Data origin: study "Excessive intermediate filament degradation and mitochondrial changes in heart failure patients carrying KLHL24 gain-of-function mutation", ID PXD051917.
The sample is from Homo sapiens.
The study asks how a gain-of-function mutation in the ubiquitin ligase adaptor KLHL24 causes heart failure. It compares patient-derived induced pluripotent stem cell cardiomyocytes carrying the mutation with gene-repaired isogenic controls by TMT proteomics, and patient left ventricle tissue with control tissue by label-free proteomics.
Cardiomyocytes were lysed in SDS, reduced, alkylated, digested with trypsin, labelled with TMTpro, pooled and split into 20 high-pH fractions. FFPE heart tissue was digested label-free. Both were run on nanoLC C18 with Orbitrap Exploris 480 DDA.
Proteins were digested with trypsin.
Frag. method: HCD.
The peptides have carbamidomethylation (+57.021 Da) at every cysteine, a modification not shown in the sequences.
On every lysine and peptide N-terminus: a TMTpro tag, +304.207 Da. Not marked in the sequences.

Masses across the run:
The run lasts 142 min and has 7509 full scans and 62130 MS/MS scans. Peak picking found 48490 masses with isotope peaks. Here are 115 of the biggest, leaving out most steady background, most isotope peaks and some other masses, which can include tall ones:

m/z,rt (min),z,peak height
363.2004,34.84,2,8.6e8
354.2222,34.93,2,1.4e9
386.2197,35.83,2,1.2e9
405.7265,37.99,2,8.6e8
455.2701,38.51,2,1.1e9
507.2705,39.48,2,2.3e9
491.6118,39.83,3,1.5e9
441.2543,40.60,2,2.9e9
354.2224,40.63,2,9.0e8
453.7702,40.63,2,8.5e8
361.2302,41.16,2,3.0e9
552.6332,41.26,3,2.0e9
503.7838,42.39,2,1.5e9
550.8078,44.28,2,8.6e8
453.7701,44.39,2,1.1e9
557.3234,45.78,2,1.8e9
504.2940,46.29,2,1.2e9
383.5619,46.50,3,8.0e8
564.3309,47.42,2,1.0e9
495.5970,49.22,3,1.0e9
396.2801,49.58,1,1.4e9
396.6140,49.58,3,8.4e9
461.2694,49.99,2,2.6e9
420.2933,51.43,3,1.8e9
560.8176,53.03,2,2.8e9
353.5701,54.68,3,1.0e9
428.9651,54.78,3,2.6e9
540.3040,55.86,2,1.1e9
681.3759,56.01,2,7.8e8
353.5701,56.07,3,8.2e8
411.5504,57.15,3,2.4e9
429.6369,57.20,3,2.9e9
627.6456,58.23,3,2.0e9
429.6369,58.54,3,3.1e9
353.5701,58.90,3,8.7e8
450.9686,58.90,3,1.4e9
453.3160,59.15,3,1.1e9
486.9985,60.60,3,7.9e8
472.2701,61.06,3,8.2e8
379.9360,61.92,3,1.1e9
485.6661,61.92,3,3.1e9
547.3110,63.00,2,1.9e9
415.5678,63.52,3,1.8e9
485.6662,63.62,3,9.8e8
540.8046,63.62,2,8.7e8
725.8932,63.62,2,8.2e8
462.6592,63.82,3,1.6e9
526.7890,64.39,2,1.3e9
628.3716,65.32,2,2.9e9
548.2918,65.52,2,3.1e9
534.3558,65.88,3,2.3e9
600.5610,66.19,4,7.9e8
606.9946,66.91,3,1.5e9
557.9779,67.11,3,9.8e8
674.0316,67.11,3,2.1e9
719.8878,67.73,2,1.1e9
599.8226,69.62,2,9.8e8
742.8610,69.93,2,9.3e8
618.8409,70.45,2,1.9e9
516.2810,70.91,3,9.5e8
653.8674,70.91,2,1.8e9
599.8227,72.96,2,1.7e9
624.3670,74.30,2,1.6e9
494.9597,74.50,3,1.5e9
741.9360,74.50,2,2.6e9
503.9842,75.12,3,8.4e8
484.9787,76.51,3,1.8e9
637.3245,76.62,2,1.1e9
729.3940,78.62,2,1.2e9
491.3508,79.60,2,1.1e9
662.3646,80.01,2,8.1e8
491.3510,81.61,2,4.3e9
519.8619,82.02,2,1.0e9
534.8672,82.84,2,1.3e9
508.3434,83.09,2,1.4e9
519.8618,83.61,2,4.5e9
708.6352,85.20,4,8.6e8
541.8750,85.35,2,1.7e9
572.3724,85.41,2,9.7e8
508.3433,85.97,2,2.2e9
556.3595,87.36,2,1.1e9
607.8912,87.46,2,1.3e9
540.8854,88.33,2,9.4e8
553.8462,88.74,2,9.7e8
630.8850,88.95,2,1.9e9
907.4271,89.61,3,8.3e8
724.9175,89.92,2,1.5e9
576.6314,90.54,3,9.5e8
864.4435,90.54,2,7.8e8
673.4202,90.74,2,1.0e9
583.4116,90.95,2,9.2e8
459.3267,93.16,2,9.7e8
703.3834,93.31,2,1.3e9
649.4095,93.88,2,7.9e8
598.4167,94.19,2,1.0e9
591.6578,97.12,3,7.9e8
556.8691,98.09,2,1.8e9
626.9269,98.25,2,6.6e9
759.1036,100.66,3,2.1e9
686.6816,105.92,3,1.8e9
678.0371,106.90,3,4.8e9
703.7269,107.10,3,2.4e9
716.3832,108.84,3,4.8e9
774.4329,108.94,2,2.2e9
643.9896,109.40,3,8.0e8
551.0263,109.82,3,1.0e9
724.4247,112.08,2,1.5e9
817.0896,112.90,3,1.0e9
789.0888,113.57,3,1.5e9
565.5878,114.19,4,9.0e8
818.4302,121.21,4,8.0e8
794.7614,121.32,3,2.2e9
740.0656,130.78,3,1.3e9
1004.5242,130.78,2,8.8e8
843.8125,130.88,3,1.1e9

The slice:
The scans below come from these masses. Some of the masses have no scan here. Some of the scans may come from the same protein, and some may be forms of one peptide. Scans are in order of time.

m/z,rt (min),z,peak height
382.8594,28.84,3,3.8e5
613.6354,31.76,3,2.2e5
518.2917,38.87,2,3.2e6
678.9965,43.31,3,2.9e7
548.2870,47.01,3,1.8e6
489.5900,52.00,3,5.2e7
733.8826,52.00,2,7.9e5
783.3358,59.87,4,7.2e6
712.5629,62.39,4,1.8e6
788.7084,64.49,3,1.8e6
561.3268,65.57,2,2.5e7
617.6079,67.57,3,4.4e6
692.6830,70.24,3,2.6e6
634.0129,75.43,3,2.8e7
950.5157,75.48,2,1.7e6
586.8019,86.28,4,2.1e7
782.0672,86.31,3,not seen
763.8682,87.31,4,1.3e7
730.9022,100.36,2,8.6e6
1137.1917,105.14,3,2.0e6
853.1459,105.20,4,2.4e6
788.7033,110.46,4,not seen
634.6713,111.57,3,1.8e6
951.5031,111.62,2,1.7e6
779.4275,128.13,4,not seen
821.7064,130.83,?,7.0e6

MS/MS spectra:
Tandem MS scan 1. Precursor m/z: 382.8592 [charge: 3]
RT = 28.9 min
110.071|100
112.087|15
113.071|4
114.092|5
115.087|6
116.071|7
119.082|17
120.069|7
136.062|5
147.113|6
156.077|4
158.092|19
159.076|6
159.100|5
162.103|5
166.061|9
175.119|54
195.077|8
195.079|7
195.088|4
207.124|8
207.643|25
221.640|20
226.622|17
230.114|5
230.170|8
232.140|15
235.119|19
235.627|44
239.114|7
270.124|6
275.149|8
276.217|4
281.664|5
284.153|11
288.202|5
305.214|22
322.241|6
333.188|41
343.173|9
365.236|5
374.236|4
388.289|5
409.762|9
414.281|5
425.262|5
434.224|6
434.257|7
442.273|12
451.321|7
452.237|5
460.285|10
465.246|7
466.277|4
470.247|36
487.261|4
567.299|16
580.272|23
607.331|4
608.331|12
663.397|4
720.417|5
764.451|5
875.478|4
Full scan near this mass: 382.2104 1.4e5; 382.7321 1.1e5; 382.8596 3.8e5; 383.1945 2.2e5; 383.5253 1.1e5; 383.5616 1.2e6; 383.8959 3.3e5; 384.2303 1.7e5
Putative peptide: CDPHTGR, 99%
Protein: Laminin subunit alpha-5 (LAMA5, O15230) (or a close relative)
Explained peaks: 110.071 H immonium, 112.087 R-NH3 immonium, 158.092 y1-NH3, 159.076 TG internal, 175.119 y1, 207.124 PH-CO internal, 226.622 y4-H2O++, 232.140 y2, 235.119 PH internal, 235.627 y4++, 239.114 HT internal, 275.149 y5-H2O++, 284.153 y5++, 305.214 cleaved tag, 333.188 y3, 452.237 y4-H2O, 465.246 b1, 470.247 y4, 567.299 y5, 580.272 b2

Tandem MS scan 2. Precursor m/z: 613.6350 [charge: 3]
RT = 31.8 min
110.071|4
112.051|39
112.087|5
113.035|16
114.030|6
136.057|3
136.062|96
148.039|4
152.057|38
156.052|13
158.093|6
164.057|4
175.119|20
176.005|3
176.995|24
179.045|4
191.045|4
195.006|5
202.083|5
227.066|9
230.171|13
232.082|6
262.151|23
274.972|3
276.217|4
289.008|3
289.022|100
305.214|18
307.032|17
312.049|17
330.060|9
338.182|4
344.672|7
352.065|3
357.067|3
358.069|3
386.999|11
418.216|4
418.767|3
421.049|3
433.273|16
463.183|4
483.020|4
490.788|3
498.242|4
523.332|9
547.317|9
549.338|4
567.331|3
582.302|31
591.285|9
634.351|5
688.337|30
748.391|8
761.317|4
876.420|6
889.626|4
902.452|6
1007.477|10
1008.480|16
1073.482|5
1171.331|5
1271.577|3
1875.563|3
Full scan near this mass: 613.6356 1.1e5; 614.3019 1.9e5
Putative peptide: QNSNSQSTPGSSGQR, 99%
Protein: Putative nuclear envelope pore membrane protein POM 121B (POM121B, A6NF01) (or a close relative)
Explained peaks: 112.087 R-NH3 immonium, 158.093 y1-NH3, 175.119 y1, 305.214 cleaved tag, 344.672 y7++, 433.273 b1, 547.317 b2, 591.285 y6, 634.351 b3, 688.337 y7, 748.391 b4, 876.420 y9

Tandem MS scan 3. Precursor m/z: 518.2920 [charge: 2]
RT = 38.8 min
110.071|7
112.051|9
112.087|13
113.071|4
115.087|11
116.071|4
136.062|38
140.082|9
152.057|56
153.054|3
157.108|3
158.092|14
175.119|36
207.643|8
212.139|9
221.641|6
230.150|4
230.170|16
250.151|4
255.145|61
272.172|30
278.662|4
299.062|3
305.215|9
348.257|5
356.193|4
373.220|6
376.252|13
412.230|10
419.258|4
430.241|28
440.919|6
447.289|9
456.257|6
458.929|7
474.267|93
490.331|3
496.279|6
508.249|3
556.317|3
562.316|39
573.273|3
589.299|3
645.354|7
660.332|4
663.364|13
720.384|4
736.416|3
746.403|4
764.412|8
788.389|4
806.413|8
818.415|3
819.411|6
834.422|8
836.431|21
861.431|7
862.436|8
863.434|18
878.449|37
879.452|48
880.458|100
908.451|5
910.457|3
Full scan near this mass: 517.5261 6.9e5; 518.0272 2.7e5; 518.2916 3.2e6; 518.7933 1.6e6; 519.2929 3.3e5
Putative peptide: AADTTPR, 99%
Protein: Putative nuclear envelope pore membrane protein POM 121B (POM121B, A6NF01) (or a close relative)
Explained peaks: 112.087 R-NH3 immonium, 157.108 y1-H2O, 158.092 y1-NH3, 175.119 y1, 255.145 y2-NH3, 272.172 y2, 305.215 cleaved tag, 348.257 a1, 356.193 y3-NH3, 373.220 y3, 376.252 b1, 447.289 b2, 456.257 y4-H2O, 474.267 y4, 562.316 b3, 589.299 y5, 645.354 b4-H2O, 660.332 y6, 663.364 b4, 736.416 a5, 746.403 b5-H2O, 764.412 b5

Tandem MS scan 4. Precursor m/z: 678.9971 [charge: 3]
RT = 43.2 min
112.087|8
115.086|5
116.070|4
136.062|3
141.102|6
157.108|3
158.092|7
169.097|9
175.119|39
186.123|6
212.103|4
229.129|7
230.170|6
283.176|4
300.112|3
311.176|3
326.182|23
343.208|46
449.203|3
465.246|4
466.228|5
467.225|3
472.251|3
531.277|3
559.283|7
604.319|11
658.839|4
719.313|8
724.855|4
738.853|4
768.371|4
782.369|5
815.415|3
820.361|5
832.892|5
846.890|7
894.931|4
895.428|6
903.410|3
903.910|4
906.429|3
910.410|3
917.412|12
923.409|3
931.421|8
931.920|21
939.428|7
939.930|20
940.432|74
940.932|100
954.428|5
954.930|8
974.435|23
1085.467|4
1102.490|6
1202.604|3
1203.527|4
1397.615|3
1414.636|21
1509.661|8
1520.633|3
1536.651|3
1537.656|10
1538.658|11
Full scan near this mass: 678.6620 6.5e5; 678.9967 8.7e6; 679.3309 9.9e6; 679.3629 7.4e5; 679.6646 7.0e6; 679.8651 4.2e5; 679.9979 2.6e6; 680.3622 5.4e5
Putative peptide: CRPNTQGPTCSEPAR, 99%
Protein: Laminin subunit alpha-5 (LAMA5, O15230)
Explained peaks: 112.087 R-NH3 immonium, 141.102 PA-CO internal, 157.108 y1-H2O, 158.092 y1-NH3, 169.097 PA internal, 175.119 y1, 212.103 PN internal, 229.129 y2-NH3, 311.176 b2++, 326.182 y3-NH3, 343.208 y3, 465.246 b1, 472.251 y4, 531.277 b6++, 559.283 y5, 604.319 b2-NH3, 658.839 b9++, 719.313 y6, 738.853 b10++, 782.369 b11++, 815.415 b4-NH3, 820.361 y7, 846.890 b12++, 917.412 y8, 974.435 y9, 1085.467 y10-NH3, 1102.490 y10, 1397.615 y13-NH3, 1414.636 y13

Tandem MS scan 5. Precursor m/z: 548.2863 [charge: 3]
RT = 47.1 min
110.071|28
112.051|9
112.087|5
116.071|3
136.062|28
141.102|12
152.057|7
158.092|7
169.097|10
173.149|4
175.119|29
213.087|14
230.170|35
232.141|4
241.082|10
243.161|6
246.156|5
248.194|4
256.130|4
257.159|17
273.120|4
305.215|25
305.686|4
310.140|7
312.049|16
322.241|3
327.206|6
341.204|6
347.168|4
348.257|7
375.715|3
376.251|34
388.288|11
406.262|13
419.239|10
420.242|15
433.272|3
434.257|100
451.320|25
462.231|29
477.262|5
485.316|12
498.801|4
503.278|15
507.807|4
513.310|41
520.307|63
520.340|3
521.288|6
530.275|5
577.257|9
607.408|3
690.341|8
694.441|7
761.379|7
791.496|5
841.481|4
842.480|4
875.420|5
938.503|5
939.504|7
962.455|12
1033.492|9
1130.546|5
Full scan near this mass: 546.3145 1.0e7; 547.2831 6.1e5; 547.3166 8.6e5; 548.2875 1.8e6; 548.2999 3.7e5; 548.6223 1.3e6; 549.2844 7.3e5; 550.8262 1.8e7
Putative peptide: AHPASNAIDGTER, 99%
Protein: Laminin subunit alpha-5 (LAMA5, O15230)
Explained peaks: 110.071 H immonium, 112.087 R-NH3 immonium, 158.092 y1-NH3, 175.119 y1, 256.130 PAS internal, 257.159 b2++, 273.120 ASN internal, 305.215 cleaved tag, 305.686 b3++, 341.204 b4++, 348.257 a1, 375.715 b5-H2O++, 376.251 b1, 462.231 y4, 477.262 b7++, 485.316 a2, 513.310 b2, 577.257 y5, 690.341 y6, 761.379 y7, 875.420 y8, 962.455 y9, 1033.492 y10, 1130.546 y11

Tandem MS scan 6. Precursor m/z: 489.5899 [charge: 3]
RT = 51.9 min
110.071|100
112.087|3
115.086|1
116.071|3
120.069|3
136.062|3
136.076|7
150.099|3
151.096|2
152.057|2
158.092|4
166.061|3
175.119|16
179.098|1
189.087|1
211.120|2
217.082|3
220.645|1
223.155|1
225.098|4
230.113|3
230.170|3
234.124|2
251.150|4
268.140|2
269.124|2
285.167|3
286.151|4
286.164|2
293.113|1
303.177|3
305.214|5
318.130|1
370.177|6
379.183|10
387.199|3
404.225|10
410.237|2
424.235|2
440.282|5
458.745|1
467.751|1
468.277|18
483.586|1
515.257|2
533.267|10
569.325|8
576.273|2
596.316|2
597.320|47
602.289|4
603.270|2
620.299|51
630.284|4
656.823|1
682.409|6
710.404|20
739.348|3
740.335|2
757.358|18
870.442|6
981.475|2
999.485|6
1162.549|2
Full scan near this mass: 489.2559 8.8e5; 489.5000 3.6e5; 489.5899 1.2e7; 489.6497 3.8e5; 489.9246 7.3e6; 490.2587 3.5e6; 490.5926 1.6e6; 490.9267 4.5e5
Putative peptide: YELHSETQR, 99%
Protein: Laminin subunit alpha-5 (LAMA5, O15230)
Explained peaks: 110.071 H immonium, 112.087 R-NH3 immonium, 136.076 Y immonium, 158.092 y1-NH3, 175.119 y1, 189.087 SE-CO internal, 217.082 SE internal, 223.155 LH-CO internal, 225.098 HS internal, 230.113 TQ internal, 251.150 LH internal, 285.167 y2-H2O, 286.151 y2-NH3, 303.177 y2, 305.214 cleaved tag, 318.130 SET internal, 370.177 y6-H2O++, 379.183 y6++, 387.199 y3-NH3, 404.225 y3, 424.235 b4++, 440.282 a1, 458.745 b5-H2O++, 467.751 b5++, 468.277 b1, 483.586 p-H2O+++, 515.257 y4-H2O, 533.267 y4, 569.325 a2, 597.320 b2, 602.289 y5-H2O, 603.270 y5-NH3, 620.299 y5, 682.409 a3, 710.404 b3, 739.348 y6-H2O, 740.335 y6-NH3, 757.358 y6, 870.442 y7, 981.475 y8-H2O, 999.485 y8

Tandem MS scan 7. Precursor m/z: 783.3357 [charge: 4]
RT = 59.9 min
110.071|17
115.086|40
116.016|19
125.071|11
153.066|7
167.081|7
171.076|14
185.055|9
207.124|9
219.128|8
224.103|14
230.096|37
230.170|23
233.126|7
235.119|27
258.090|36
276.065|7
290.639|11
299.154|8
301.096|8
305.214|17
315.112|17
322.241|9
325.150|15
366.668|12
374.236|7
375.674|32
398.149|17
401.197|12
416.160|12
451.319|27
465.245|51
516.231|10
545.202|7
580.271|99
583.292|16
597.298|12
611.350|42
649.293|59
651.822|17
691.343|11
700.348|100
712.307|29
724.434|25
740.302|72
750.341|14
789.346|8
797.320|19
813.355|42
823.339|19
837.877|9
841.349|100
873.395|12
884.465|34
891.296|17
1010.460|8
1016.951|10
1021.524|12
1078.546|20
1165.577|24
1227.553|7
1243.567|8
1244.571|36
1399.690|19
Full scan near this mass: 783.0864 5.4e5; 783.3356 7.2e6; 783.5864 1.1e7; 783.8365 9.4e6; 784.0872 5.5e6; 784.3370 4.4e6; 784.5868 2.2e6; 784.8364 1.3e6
Putative peptide: CDCTPCGTEACDPHSGHCLCK, 99%
Protein: Laminin subunit alpha-5 (LAMA5, O15230)
Explained peaks: 110.071 H immonium, 207.124 PH-CO internal, 230.096 PC-CO internal, 235.119 PH internal, 258.090 PC internal, 276.065 DC internal, 305.214 cleaved tag, 315.112 PCG internal, 416.160 TPCG internal, 451.319 y1, 465.245 b1, 516.231 PHSGH internal, 545.202 PCGTE internal, 580.271 b2, 583.292 y7++, 611.350 y2, 651.822 y8++, 691.343 y9-H2O++, 700.348 y9++, 712.307 a3, 724.434 y3, 740.302 b3, 813.355 a4, 823.339 b4-H2O, 837.877 y11++, 841.349 b4, 873.395 y12++, 884.465 y4, 1016.951 y15++, 1021.524 y5, 1078.546 y6, 1165.577 y7, 1399.690 y9

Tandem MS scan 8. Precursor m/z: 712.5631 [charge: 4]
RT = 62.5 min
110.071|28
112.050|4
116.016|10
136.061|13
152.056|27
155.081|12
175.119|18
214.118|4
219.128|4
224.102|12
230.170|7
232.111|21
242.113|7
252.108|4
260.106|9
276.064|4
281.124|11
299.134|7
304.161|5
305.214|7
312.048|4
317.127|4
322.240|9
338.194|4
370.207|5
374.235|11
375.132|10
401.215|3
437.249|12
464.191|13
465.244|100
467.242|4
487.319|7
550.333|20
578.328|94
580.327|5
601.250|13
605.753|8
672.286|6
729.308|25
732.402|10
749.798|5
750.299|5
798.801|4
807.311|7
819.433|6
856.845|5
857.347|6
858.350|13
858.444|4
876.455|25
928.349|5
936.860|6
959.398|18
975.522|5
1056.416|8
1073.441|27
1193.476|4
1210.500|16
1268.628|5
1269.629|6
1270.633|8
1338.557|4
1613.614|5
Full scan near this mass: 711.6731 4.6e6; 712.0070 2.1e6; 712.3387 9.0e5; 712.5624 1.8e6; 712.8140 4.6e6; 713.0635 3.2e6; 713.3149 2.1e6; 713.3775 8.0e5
Putative peptide: CLPGSGVCVDCQHNTEGAHCER, 99%
Protein: Laminin subunit alpha-5 (LAMA5, O15230)
Explained peaks: 110.071 H immonium, 155.081 PG internal, 175.119 y1, 224.102 PGS-H2O internal, 232.111 VC-CO internal, 242.113 PGS internal, 252.108 HN internal, 260.106 VC internal, 276.064 DC internal, 299.134 PGSG internal, 304.161 y2, 305.214 cleaved tag, 317.127 GVC internal, 375.132 CVD internal, 437.249 a1, 464.191 y3, 465.244 b1, 550.333 a2, 578.328 b2, 601.250 y4, 605.753 y10++, 672.286 y5, 729.308 y6, 732.402 b4, 749.798 y12++, 750.299 y12++ isotope, 798.801 y13-NH3++, 807.311 y13++, 819.433 b5, 856.845 y14++, 857.347 y14++ isotope, 858.350 y7, 858.444 b6-H2O, 876.455 b6, 928.349 y15-NH3++, 936.860 y15++, 959.398 y8, 975.522 b7, 1056.416 y9-NH3, 1073.441 y9, 1193.476 y10-NH3, 1210.500 y10, 1338.557 y11, 1613.614 y13

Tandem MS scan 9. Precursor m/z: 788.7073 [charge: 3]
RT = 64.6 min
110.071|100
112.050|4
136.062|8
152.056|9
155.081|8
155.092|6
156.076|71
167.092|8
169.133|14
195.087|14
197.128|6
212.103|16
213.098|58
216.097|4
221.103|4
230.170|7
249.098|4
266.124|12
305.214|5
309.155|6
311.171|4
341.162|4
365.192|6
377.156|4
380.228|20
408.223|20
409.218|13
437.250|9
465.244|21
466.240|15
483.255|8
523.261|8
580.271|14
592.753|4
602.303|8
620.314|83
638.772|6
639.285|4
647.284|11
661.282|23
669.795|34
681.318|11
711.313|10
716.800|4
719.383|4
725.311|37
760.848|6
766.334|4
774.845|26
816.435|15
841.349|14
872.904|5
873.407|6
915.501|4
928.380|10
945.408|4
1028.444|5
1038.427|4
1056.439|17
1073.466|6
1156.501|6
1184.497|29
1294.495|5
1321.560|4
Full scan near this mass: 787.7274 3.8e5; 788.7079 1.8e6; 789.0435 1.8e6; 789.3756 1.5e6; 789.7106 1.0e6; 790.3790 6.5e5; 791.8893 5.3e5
Putative peptide: CDTCSQQHQVPVPGGPVGH, 99%
Protein: Laminin subunit alpha-5 (LAMA5, O15230)
Explained peaks: 110.071 H immonium, 155.081 PG internal, 156.076 y1, 169.133 VP-CO internal, 195.087 y2-H2O, 197.128 VP internal, 212.103 PGG internal, 213.098 y2, 216.097 SQ internal, 266.124 QH internal, 305.214 cleaved tag, 309.155 PGGP internal, 311.171 VPGG internal, 365.192 HQV internal, 408.223 PVPGG internal, 409.218 y4, 437.250 a1, 465.244 b1, 466.240 y5, 523.261 y6, 580.271 b2, 620.314 y7, 661.282 b8++, 681.318 b3, 716.800 b9-NH3++, 719.383 y8, 725.311 b9++, 766.334 b10-NH3++, 774.845 b10++, 816.435 y9, 841.349 b4, 872.904 b12++, 873.407 b12++ isotope, 915.501 y10, 928.380 b5, 1028.444 a6, 1038.427 b6-H2O, 1056.439 b6, 1156.501 a7, 1184.497 b7, 1321.560 b8

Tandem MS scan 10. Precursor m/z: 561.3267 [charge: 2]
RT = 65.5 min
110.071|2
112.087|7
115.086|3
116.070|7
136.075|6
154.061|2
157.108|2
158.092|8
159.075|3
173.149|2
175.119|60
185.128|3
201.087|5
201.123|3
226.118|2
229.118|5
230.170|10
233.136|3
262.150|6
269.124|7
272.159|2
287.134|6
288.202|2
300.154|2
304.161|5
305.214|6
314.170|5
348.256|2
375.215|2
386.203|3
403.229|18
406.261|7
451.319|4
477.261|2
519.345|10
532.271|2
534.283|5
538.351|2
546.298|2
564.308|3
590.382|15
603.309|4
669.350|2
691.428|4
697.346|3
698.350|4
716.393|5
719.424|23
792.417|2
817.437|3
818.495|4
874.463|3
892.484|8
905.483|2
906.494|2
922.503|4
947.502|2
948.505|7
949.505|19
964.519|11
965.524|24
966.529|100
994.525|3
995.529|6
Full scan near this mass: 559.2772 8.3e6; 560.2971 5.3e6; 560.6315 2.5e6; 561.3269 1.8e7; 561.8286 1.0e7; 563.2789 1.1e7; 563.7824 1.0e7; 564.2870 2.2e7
Putative peptide: TLAEVER, 99%
Protein: Laminin subunit alpha-5 (LAMA5, O15230) (or a close relative)
Explained peaks: 112.087 R-NH3 immonium, 157.108 y1-H2O, 158.092 y1-NH3, 175.119 y1, 287.134 y2-NH3, 300.154 AEV internal, 304.161 y2, 305.214 cleaved tag, 314.170 LAE internal, 386.203 y3-NH3, 403.229 y3, 406.261 b1, 519.345 b2, 532.271 y4, 590.382 b3, 603.309 y5, 691.428 a4, 716.393 y6, 719.424 b4, 818.495 b5

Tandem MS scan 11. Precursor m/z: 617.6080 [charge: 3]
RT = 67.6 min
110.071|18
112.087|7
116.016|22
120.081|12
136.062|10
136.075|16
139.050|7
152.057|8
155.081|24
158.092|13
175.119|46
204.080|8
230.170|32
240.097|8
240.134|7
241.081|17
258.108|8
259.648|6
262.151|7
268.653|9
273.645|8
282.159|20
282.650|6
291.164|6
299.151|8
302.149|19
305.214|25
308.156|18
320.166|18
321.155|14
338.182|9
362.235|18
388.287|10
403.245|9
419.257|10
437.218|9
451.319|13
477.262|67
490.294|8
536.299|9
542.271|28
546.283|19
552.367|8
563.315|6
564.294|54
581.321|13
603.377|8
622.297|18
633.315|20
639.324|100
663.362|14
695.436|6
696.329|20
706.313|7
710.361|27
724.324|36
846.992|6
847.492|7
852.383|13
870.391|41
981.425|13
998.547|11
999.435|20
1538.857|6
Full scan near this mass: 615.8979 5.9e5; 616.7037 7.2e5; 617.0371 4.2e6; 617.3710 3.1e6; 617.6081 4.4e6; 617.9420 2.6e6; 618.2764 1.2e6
Putative peptide: GDSCQECAPGFYR, 99%
Protein: Laminin subunit alpha-5 (LAMA5, O15230)
Explained peaks: 112.087 R-NH3 immonium, 120.081 F immonium, 136.075 Y immonium, 155.081 PG internal, 158.092 y1-NH3, 175.119 y1, 240.097 QE-H2O internal, 258.108 QE internal, 302.149 PGF internal, 305.214 cleaved tag, 320.166 y5++, 321.155 y2-NH3, 338.182 y2, 362.235 b1, 477.262 b2, 536.299 a3, 542.271 y4, 546.283 b3-H2O, 564.294 b3, 622.297 y5-NH3, 639.324 y5, 696.329 a4, 706.313 b4-H2O, 710.361 y6, 724.324 b4, 852.383 b5, 870.391 y7, 981.425 b6, 999.435 y8

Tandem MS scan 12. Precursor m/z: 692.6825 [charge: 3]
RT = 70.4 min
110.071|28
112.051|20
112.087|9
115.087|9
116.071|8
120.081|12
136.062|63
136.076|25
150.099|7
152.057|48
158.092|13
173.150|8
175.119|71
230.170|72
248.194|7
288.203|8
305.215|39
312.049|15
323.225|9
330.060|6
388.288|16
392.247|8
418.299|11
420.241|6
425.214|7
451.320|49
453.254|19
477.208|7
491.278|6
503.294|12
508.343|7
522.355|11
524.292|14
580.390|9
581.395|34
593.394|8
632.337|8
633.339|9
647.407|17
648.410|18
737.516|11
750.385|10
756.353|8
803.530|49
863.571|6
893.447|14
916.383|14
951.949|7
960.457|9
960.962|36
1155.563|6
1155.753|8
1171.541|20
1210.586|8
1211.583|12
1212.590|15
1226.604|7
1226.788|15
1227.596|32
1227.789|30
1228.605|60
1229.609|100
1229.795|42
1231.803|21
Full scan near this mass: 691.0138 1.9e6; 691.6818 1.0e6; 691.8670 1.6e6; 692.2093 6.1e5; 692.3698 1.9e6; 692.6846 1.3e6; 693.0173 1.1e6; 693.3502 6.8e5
Putative peptide: ITRDDAAICTTEYSR, 99%
Protein: Laminin subunit alpha-5 (LAMA5, O15230)
Explained peaks: 112.087 R-NH3 immonium, 136.076 Y immonium, 158.092 y1-NH3, 175.119 y1, 305.215 cleaved tag, 418.299 b1, 425.214 y3, 453.254 b5++, 524.292 b7++, 756.353 y6, 916.383 y7, 1171.541 y10

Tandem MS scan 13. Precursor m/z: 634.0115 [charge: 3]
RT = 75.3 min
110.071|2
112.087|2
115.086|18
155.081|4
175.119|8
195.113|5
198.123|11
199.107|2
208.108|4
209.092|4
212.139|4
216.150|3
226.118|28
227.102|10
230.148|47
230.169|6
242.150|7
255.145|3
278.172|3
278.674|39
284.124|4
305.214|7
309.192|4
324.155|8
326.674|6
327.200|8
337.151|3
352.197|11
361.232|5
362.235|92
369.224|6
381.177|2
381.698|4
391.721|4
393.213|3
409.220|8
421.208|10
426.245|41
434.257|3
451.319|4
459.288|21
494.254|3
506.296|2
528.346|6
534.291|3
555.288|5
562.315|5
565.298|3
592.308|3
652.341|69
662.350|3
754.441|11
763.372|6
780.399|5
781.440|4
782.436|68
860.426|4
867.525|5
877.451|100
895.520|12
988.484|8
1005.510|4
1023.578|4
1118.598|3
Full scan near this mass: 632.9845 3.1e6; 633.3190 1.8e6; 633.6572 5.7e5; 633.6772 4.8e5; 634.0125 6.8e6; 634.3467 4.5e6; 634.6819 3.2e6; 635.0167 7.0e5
Putative peptide: GPPPELQPQPEGPPR, 99%
Protein: Laminin subunit alpha-5 (LAMA5, O15230)
Explained peaks: 112.087 R-NH3 immonium, 155.081 GP internal, 175.119 y1, 195.113 PP internal, 198.123 QP-CO internal, 199.107 PE-CO internal, 209.092 PE-H2O internal, 226.118 QP internal, 227.102 PE internal, 242.150 LQ internal, 255.145 y2-NH3, 284.124 PEG internal, 305.214 cleaved tag, 324.155 PPE internal, 326.674 y6++, 352.197 y3-NH3, 362.235 b1, 369.224 y3, 381.177 PEGP internal, 381.698 y7-H2O++, 409.220 y4-NH3, 421.208 PPPE internal, 426.245 y4, 459.288 b2, 494.254 y9-H2O++, 528.346 a3, 534.291 PPPEL internal, 555.288 y5, 565.298 PPELQ internal, 652.341 y6, 662.350 PPPELQ internal, 754.441 a5, 763.372 y7-NH3, 780.399 y7, 782.436 b5, 860.426 y8-NH3, 867.525 a6, 877.451 y8, 895.520 b6, 988.484 y9-NH3, 1005.510 y9, 1023.578 b7, 1118.598 y10

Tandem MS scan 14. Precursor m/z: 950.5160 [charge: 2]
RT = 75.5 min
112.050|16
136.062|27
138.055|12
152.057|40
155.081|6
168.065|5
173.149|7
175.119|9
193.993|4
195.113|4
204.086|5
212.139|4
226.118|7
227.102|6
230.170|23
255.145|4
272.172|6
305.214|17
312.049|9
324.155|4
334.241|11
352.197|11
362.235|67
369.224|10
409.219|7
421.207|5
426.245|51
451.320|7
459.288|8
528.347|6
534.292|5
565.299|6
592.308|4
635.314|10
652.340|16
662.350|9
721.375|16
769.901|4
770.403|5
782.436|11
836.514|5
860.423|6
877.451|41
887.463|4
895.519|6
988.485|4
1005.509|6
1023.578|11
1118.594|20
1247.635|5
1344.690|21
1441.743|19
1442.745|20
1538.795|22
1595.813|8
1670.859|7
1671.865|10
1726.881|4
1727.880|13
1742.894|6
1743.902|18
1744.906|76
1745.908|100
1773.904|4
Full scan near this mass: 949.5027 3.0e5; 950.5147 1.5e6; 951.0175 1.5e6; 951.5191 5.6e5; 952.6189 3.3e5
The same neutral mass as scan 13, at another charge and at about the same time. The peaks in common include that scan's b7, y1, y3, y4, y6, y8, y9 and y10.
Putative peptide: GPPPELQPQPEGPPR, 99%
Protein: Laminin subunit alpha-5 (LAMA5, O15230)
Explained peaks: 155.081 GP internal, 175.119 y1, 195.113 PP internal, 226.118 QP internal, 227.102 PE internal, 255.145 y2-NH3, 272.172 y2, 305.214 cleaved tag, 324.155 PPE internal, 334.241 a1, 352.197 y3-NH3, 362.235 b1, 369.224 y3, 409.219 y4-NH3, 421.207 PPPE internal, 426.245 y4, 459.288 b2, 528.347 a3, 534.292 PPPEL internal, 565.299 PPELQ internal, 635.314 y6-NH3, 652.340 y6, 662.350 PPPELQ internal, 721.375 y13++, 769.901 y14++, 770.403 y14++ isotope, 782.436 b5, 860.423 y8-NH3, 877.451 y8, 895.519 b6, 988.485 y9-NH3, 1005.509 y9, 1023.578 b7, 1118.594 y10, 1247.635 y11, 1344.690 y12, 1441.743 y13, 1442.745 y13 isotope, 1538.795 y14

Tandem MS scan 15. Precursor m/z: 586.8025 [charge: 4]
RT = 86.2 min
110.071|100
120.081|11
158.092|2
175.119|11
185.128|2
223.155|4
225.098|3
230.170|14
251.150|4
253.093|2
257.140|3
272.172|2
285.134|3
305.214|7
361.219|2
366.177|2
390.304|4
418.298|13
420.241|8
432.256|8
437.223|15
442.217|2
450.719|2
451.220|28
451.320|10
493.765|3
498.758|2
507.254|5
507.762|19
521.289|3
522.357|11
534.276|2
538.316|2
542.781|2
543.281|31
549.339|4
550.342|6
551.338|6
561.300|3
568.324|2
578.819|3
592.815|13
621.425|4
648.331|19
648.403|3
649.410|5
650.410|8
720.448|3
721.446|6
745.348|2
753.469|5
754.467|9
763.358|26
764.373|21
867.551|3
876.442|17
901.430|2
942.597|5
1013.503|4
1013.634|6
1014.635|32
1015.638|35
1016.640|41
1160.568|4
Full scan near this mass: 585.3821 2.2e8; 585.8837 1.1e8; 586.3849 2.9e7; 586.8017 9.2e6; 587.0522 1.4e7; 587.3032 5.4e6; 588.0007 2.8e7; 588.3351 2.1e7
Putative peptide: DTQDHLAVFHLDSEASVR, 99%
Protein: Laminin subunit alpha-5 (LAMA5, O15230)
Explained peaks: 110.071 H immonium, 120.081 F immonium, 158.092 y1-NH3, 175.119 y1, 185.128 LA internal, 223.155 HL-CO internal, 225.098 DH-CO internal, 251.150 HL internal, 253.093 DH internal, 257.140 FH-CO internal, 285.134 FH internal, 305.214 cleaved tag, 361.219 y3, 366.177 DHL internal, 420.241 b1, 432.256 y4, 442.217 b5-H2O++, 451.220 b5++, 498.758 b6-H2O++, 507.254 y9++, 507.762 b6++, 521.289 b2, 534.276 b7-H2O++, 543.281 b7++, 561.300 y5, 592.815 b8++, 648.331 y6, 745.348 y7-H2O, 763.358 y7, 764.373 b4, 876.442 y8, 901.430 b5, 1013.503 y9, 1160.568 y10

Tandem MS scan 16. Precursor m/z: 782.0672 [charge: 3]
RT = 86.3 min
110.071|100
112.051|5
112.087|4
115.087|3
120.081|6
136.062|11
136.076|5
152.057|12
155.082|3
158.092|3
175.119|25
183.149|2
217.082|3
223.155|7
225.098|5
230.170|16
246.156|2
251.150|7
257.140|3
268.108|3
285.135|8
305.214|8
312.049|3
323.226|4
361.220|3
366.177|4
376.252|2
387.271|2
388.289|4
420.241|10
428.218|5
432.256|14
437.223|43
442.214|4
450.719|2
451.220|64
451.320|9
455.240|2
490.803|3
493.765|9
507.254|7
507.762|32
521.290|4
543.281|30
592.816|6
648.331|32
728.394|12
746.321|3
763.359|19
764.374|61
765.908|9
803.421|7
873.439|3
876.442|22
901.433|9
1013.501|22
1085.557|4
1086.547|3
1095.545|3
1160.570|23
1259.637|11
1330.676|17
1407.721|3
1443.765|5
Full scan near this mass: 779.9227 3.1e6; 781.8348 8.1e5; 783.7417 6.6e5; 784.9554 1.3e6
Same neutral mass as scan 15, at another charge and at about the same time. Recurring here: that scan's y3, y4, y6, y7, y8, y9, y9++ and y10.
Putative peptide: DTQDHLAVFHLDSEASVR, 99%
Protein: Laminin subunit alpha-5 (LAMA5, O15230)
Explained peaks: 110.071 H immonium, 112.087 R-NH3 immonium, 120.081 F immonium, 158.092 y1-NH3, 175.119 y1, 217.082 SE internal, 223.155 HL-CO internal, 251.150 HL internal, 257.140 FH-CO internal, 285.135 FH internal, 305.214 cleaved tag, 361.220 y3, 366.177 DHL internal, 420.241 b1, 432.256 y4, 442.214 b5-H2O++, 451.220 b5++, 455.240 AVFH internal, 507.254 y9++, 507.762 b6++, 521.290 b2, 543.281 b7++, 592.816 b8++, 648.331 y6, 763.359 y7, 764.374 b4, 873.439 a5, 876.442 y8, 901.433 b5, 1013.501 y9, 1085.557 b7, 1160.570 y10, 1259.637 y11, 1330.676 y12, 1443.765 y13

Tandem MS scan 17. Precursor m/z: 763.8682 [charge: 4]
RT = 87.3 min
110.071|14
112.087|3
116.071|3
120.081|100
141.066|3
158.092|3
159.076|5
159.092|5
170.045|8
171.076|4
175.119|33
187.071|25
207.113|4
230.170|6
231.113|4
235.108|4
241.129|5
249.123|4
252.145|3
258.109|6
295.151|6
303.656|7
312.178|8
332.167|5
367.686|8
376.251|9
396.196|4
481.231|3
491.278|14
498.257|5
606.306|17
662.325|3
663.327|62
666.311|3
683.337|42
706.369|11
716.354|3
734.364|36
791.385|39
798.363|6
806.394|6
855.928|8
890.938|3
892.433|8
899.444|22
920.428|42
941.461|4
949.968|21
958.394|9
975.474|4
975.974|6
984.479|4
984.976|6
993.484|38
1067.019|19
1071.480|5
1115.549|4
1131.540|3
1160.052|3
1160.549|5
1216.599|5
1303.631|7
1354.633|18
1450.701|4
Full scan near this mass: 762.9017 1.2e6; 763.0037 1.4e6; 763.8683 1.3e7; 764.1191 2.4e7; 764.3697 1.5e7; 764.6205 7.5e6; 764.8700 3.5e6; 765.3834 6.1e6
Putative peptide: ADDGAGEFSTSVTRPSVLCDGQWHR, 99%
Protein: Laminin subunit alpha-5 (LAMA5, O15230)
Explained peaks: 110.071 H immonium, 112.087 R-NH3 immonium, 120.081 F immonium, 158.092 y1-NH3, 159.076 GE-CO internal, 159.092 W immonium, 175.119 y1, 187.071 GE internal, 207.113 FS-CO internal, 235.108 FS internal, 258.109 AGE internal, 295.151 y2-NH3, 312.178 y2, 376.251 b1, 481.231 y3-NH3, 491.278 b2, 498.257 y3, 606.306 b3, 663.327 b4, 666.311 y5-NH3, 683.337 y5, 706.369 a5, 716.354 b5-H2O, 734.364 b5, 791.385 b6, 798.363 y6, 806.394 y13++, 855.928 y14++, 890.938 y15-NH3++, 892.433 a7, 899.444 y15++, 920.428 b7, 941.461 y16-NH3++, 949.968 y16++, 958.394 y7, 984.479 y17-H2O++, 984.976 y17-NH3++, 993.484 y17++, 1067.019 y18++, 1071.480 y8, 1131.540 y19++, 1160.052 y20++, 1160.549 y20++ isotope, 1354.633 y11

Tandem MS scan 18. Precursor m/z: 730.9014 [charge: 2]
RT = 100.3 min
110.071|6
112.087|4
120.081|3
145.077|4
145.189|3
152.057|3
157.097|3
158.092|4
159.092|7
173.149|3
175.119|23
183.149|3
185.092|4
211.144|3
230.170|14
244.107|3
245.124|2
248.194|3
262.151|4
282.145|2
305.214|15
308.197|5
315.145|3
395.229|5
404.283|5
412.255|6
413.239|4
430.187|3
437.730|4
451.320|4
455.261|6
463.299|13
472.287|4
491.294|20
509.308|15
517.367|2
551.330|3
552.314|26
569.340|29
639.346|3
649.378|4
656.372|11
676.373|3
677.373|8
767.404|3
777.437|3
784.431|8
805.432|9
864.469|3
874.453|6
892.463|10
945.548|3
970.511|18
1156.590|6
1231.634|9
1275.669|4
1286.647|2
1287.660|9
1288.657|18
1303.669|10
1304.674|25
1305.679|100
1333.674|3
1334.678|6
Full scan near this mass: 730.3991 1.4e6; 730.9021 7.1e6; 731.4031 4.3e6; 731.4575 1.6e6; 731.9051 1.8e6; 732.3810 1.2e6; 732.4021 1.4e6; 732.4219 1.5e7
Putative peptide: WWQSPPLSR, 99%
Protein: Laminin subunit alpha-5 (LAMA5, O15230)
Explained peaks: 112.087 R-NH3 immonium, 157.097 SP-CO internal, 158.092 y1-NH3, 159.092 W immonium, 175.119 y1, 183.149 PL-CO internal, 185.092 SP internal, 211.144 PL internal, 245.124 y2-NH3, 262.151 y2, 282.145 SPP internal, 305.214 cleaved tag, 308.197 PPL internal, 315.145 WQ internal, 395.229 SPPL internal, 455.261 y4-NH3, 463.299 a1, 472.287 y4, 491.294 b1, 551.330 y5-H2O, 552.314 y5-NH3, 569.340 y5, 639.346 y6-NH3, 649.378 a2, 656.372 y6, 677.373 b2, 767.404 y7-NH3, 777.437 a3, 784.431 y7, 805.432 b3, 864.469 a4, 874.453 b4-H2O, 892.463 b4, 970.511 y8

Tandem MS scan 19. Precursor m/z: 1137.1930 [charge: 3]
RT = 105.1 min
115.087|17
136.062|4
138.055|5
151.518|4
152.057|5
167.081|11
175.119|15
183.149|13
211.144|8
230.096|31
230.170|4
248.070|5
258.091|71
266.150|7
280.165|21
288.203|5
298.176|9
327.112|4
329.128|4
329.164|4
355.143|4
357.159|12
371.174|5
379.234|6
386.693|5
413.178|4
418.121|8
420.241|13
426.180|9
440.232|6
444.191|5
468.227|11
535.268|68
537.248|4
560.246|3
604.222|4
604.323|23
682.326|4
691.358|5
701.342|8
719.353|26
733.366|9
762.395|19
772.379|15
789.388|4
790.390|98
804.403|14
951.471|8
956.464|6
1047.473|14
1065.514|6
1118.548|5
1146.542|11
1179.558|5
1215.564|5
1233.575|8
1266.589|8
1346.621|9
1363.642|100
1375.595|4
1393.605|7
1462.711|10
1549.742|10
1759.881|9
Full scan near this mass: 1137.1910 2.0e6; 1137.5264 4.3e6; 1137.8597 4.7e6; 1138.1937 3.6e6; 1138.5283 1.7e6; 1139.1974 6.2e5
Putative peptide: DDPSAPCVSCPCPLSVPSNNFAEGCVLR, 99%
Protein: Laminin subunit alpha-5 (LAMA5, O15230)
Explained peaks: 175.119 y1, 183.149 PL-CO internal, 211.144 PL internal, 230.096 PC-CO internal, 248.070 SC internal, 258.091 PC internal, 280.165 PLS-H2O internal, 288.203 y2, 298.176 PLS internal, 329.128 APC internal, 355.143 PCP internal, 357.159 PCV internal, 371.174 CPL internal, 413.178 PSNN internal, 418.121 CPC internal, 420.241 b1, 444.191 PCVS internal, 468.227 PCPL internal, 535.268 b2, 560.246 PSNNF internal, 604.222 PCVSC internal, 604.323 y5, 682.326 y12++, 691.358 a4, 701.342 b4-H2O, 719.353 b4, 733.366 y6, 762.395 a5, 772.379 b5-H2O, 790.390 b5, 804.403 y7, 951.471 y8, 1047.473 b7, 1065.514 y9, 1118.548 a8, 1146.542 b8, 1179.558 y10, 1215.564 b9-H2O, 1233.575 b9, 1266.589 y11, 1346.621 y12-NH3, 1363.642 y12, 1375.595 b10-H2O, 1393.605 b10, 1462.711 y13, 1549.742 y14, 1759.881 y16

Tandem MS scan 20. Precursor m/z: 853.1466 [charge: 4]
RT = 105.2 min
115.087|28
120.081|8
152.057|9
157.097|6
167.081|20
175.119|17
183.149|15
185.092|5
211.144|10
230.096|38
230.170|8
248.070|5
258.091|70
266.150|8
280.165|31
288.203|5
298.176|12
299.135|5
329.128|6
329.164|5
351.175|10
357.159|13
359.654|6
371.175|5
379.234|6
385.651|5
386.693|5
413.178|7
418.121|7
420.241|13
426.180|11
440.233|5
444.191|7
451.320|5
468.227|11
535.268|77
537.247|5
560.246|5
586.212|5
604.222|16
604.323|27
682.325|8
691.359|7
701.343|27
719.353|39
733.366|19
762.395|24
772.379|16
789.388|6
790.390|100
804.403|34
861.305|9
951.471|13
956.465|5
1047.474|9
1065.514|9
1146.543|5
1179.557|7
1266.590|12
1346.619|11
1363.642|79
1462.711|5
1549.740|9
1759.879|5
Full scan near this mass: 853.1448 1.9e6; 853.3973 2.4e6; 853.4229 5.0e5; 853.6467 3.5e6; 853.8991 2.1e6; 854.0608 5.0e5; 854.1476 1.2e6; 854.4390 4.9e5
The same neutral mass as scan 19, at another charge and at about the same time. Shared peaks include that scan's y9, y10, y11, y12, y12++, y13, y14 and y16.
Putative peptide: DDPSAPCVSCPCPLSVPSNNFAEGCVLR, 99%
Protein: Laminin subunit alpha-5 (LAMA5, O15230)
Explained peaks: 120.081 F immonium, 157.097 PS-CO internal, 167.081 PS-H2O internal, 175.119 y1, 183.149 PL-CO internal, 185.092 PS internal, 211.144 PL internal, 230.096 PC-CO internal, 248.070 SC internal, 258.091 PC internal, 280.165 PLS-H2O internal, 288.203 y2, 298.176 PLS internal, 299.135 PSN internal, 329.128 APC internal, 357.159 PCV internal, 371.175 CPL internal, 413.178 PSNN internal, 418.121 CPC internal, 420.241 b1, 444.191 PCVS internal, 468.227 PCPL internal, 535.268 b2, 560.246 PSNNF internal, 604.222 PCVSC internal, 604.323 y5, 682.325 y12++, 691.359 a4, 701.343 b4-H2O, 719.353 b4, 733.366 y6, 762.395 a5, 772.379 b5-H2O, 790.390 b5, 804.403 y7, 951.471 y8, 1047.474 b7, 1065.514 y9, 1146.543 b8, 1179.557 y10, 1266.590 y11, 1346.619 y12-NH3, 1363.642 y12, 1462.711 y13, 1549.740 y14, 1759.879 y16

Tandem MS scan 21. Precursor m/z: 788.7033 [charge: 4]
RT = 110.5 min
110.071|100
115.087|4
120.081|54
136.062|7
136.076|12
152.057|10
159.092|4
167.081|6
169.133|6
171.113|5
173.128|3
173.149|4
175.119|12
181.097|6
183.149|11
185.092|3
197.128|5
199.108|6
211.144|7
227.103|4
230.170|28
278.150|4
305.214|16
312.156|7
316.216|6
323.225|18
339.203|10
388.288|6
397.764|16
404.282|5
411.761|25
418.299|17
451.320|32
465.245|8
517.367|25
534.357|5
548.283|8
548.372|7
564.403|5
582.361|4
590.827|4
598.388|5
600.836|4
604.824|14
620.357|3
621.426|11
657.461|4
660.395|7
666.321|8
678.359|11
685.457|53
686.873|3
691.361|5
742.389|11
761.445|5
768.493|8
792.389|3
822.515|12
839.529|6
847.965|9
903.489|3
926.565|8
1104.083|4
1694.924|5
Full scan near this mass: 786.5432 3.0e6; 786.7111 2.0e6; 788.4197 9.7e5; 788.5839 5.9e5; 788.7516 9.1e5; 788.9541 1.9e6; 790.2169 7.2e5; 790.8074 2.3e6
Putative peptide: IVPAHVPTPIQPTFGGATHSAFGLK, 90%
Protein: Putative nuclear envelope pore membrane protein POM 121B (POM121B, A6NF01) (or a close relative)
Explained peaks: 110.071 H immonium, 120.081 F immonium, 169.133 VP-CO internal, 171.113 GL internal, 181.097 PT-H2O internal, 183.149 PI-CO internal, 197.128 VP internal, 199.108 PT internal, 211.144 PI internal, 305.214 cleaved tag, 339.203 PIQ internal, 411.761 b5++, 418.299 b1, 451.320 y1, 517.367 b2, 564.403 y2, 621.426 y3, 657.461 a4, 685.457 b4, 768.493 y4, 822.515 b5, 839.529 y5, 847.965 y14++, 926.565 y6, 1694.924 y14

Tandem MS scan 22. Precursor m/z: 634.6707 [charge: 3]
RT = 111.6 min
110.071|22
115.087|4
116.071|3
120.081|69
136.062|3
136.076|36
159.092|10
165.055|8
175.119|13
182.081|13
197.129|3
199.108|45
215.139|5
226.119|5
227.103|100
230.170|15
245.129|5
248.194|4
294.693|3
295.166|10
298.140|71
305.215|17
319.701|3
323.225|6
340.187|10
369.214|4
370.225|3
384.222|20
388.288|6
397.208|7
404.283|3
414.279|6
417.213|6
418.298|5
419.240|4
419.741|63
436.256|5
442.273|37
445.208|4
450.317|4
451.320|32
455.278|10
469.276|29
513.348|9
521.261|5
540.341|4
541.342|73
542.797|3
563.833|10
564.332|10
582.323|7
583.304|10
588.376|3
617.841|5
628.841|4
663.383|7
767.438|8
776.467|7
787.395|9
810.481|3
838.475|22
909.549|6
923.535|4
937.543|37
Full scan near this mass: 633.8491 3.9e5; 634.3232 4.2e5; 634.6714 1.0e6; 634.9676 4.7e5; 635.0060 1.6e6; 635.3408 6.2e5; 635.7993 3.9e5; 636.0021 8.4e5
Putative peptide: HVPEAVPEAFPELY, 99%
Protein: Laminin subunit alpha-5 (LAMA5, O15230)
Explained peaks: 110.071 H immonium, 120.081 F immonium, 136.076 Y immonium, 182.081 y1, 197.129 VP internal, 199.108 PE-CO internal, 227.103 PE internal, 245.129 FP internal, 295.166 y2, 298.140 PEA internal, 305.215 cleaved tag, 319.701 b3++, 340.187 PEL internal, 384.222 b4++, 397.208 VPEA internal, 414.279 a1, 419.741 b5++, 442.273 b1, 445.208 PEAF internal, 469.276 b6++, 513.348 a2, 521.261 y4, 541.342 b2, 582.323 b8++, 617.841 b9++, 767.438 b4, 810.481 a5, 838.475 b5, 909.549 a6, 937.543 b6

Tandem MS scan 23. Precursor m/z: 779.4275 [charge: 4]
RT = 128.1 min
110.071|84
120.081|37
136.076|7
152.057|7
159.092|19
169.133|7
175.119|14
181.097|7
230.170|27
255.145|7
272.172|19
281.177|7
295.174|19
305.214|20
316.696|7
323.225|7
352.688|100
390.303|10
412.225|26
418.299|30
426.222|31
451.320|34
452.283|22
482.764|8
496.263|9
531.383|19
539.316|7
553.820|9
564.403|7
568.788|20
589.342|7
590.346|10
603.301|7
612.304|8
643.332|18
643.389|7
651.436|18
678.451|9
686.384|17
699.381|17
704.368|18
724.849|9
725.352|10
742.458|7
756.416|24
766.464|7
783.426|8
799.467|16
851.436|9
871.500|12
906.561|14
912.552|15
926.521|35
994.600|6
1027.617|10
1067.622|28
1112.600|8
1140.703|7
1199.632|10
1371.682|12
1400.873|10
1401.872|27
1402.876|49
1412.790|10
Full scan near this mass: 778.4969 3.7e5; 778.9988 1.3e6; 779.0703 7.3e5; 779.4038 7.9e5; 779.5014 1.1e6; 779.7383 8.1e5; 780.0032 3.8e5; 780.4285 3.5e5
Putative peptide: YAFLLHGYQPAHPTFPVEVLINAGR, 99%
Protein: Laminin subunit alpha-5 (LAMA5, O15230)
Explained peaks: 110.071 H immonium, 120.081 F immonium, 136.076 Y immonium, 175.119 y1, 305.214 cleaved tag, 539.316 b2, 553.820 b7++, 643.389 y6, 686.384 b3, 699.381 b9++, 742.458 y7, 783.426 b11++, 799.467 b4, 871.500 y8, 912.552 b5, 1067.622 y10, 1412.790 y13
Probably co-isolated: FHDFLGDSWGILFSHPR/3 at m/z 779.07, with 272.172 y2, 496.263 y4, 589.342 b2, 643.332 y5, 704.368 b3, 756.416 y6, 851.436 b4, 926.521 y8, 1112.600 y9, 1199.632 y10, 1371.682 y12

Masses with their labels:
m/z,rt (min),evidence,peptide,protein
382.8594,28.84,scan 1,CDPHTGR,LAMA5 (or a close relative)
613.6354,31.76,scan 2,QNSNSQSTPGSSGQR,POM121B (or a close relative)
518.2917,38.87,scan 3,AADTTPR,POM121B (or a close relative)
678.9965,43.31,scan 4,CRPNTQGPTCSEPAR,LAMA5
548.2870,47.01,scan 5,AHPASNAIDGTER,LAMA5
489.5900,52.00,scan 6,YELHSETQR,LAMA5
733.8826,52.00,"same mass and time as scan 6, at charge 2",YELHSETQR,LAMA5
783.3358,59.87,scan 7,CDCTPCGTEACDPHSGHCLCK,LAMA5
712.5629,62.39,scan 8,CLPGSGVCVDCQHNTEGAHCER,LAMA5
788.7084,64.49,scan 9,CDTCSQQHQVPVPGGPVGH,LAMA5
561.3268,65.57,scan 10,TLAEVER,LAMA5 (or a close relative)
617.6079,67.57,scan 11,GDSCQECAPGFYR,LAMA5
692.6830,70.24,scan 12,ITRDDAAICTTEYSR,LAMA5
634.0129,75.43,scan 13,GPPPELQPQPEGPPR,LAMA5
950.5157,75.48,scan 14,GPPPELQPQPEGPPR,LAMA5
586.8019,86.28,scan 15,DTQDHLAVFHLDSEASVR,LAMA5
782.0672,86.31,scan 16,DTQDHLAVFHLDSEASVR,LAMA5
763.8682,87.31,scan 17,ADDGAGEFSTSVTRPSVLCDGQWHR,LAMA5
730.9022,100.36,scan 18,WWQSPPLSR,LAMA5
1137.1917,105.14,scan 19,DDPSAPCVSCPCPLSVPSNNFAEGCVLR,LAMA5
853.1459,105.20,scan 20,DDPSAPCVSCPCPLSVPSNNFAEGCVLR,LAMA5
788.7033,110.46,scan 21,IVPAHVPTPIQPTFGGATHSAFGLK,POM121B (or a close relative)
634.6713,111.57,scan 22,HVPEAVPEAFPELY,LAMA5
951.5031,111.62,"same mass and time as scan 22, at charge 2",HVPEAVPEAFPELY,LAMA5
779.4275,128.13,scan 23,YAFLLHGYQPAHPTFPVEVLINAGR,LAMA5
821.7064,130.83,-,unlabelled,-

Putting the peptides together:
- Scans 1, 4, 5, 6, 7, 8, 9, 10, 11, 12, 13, 14, 15, 16, 17, 18, 19, 20, 22 and 23: 17 peptides of Laminin subunit alpha-5 (LAMA5, O15230). These scans cover residues 114-135, 207-221, 850-864, 1157-1174, 1299-1323, 1680-1693, 1714-1722, 1839-1851, 1873-1894, 1904-1931, 2023-2043, 2124-2130, 2142-2160, 2315-2321, 3229-3243 and 3583-3607 of its 3695 residues. 2 of the peptides could also come from a close relative.
- Scans 2, 3 and 21: 3 peptides of Putative nuclear envelope pore membrane protein POM 121B (POM121B, A6NF01). These scans cover residues 65-71, 74-88 and 601-625 of its 834 residues. Each could also come from a close relative.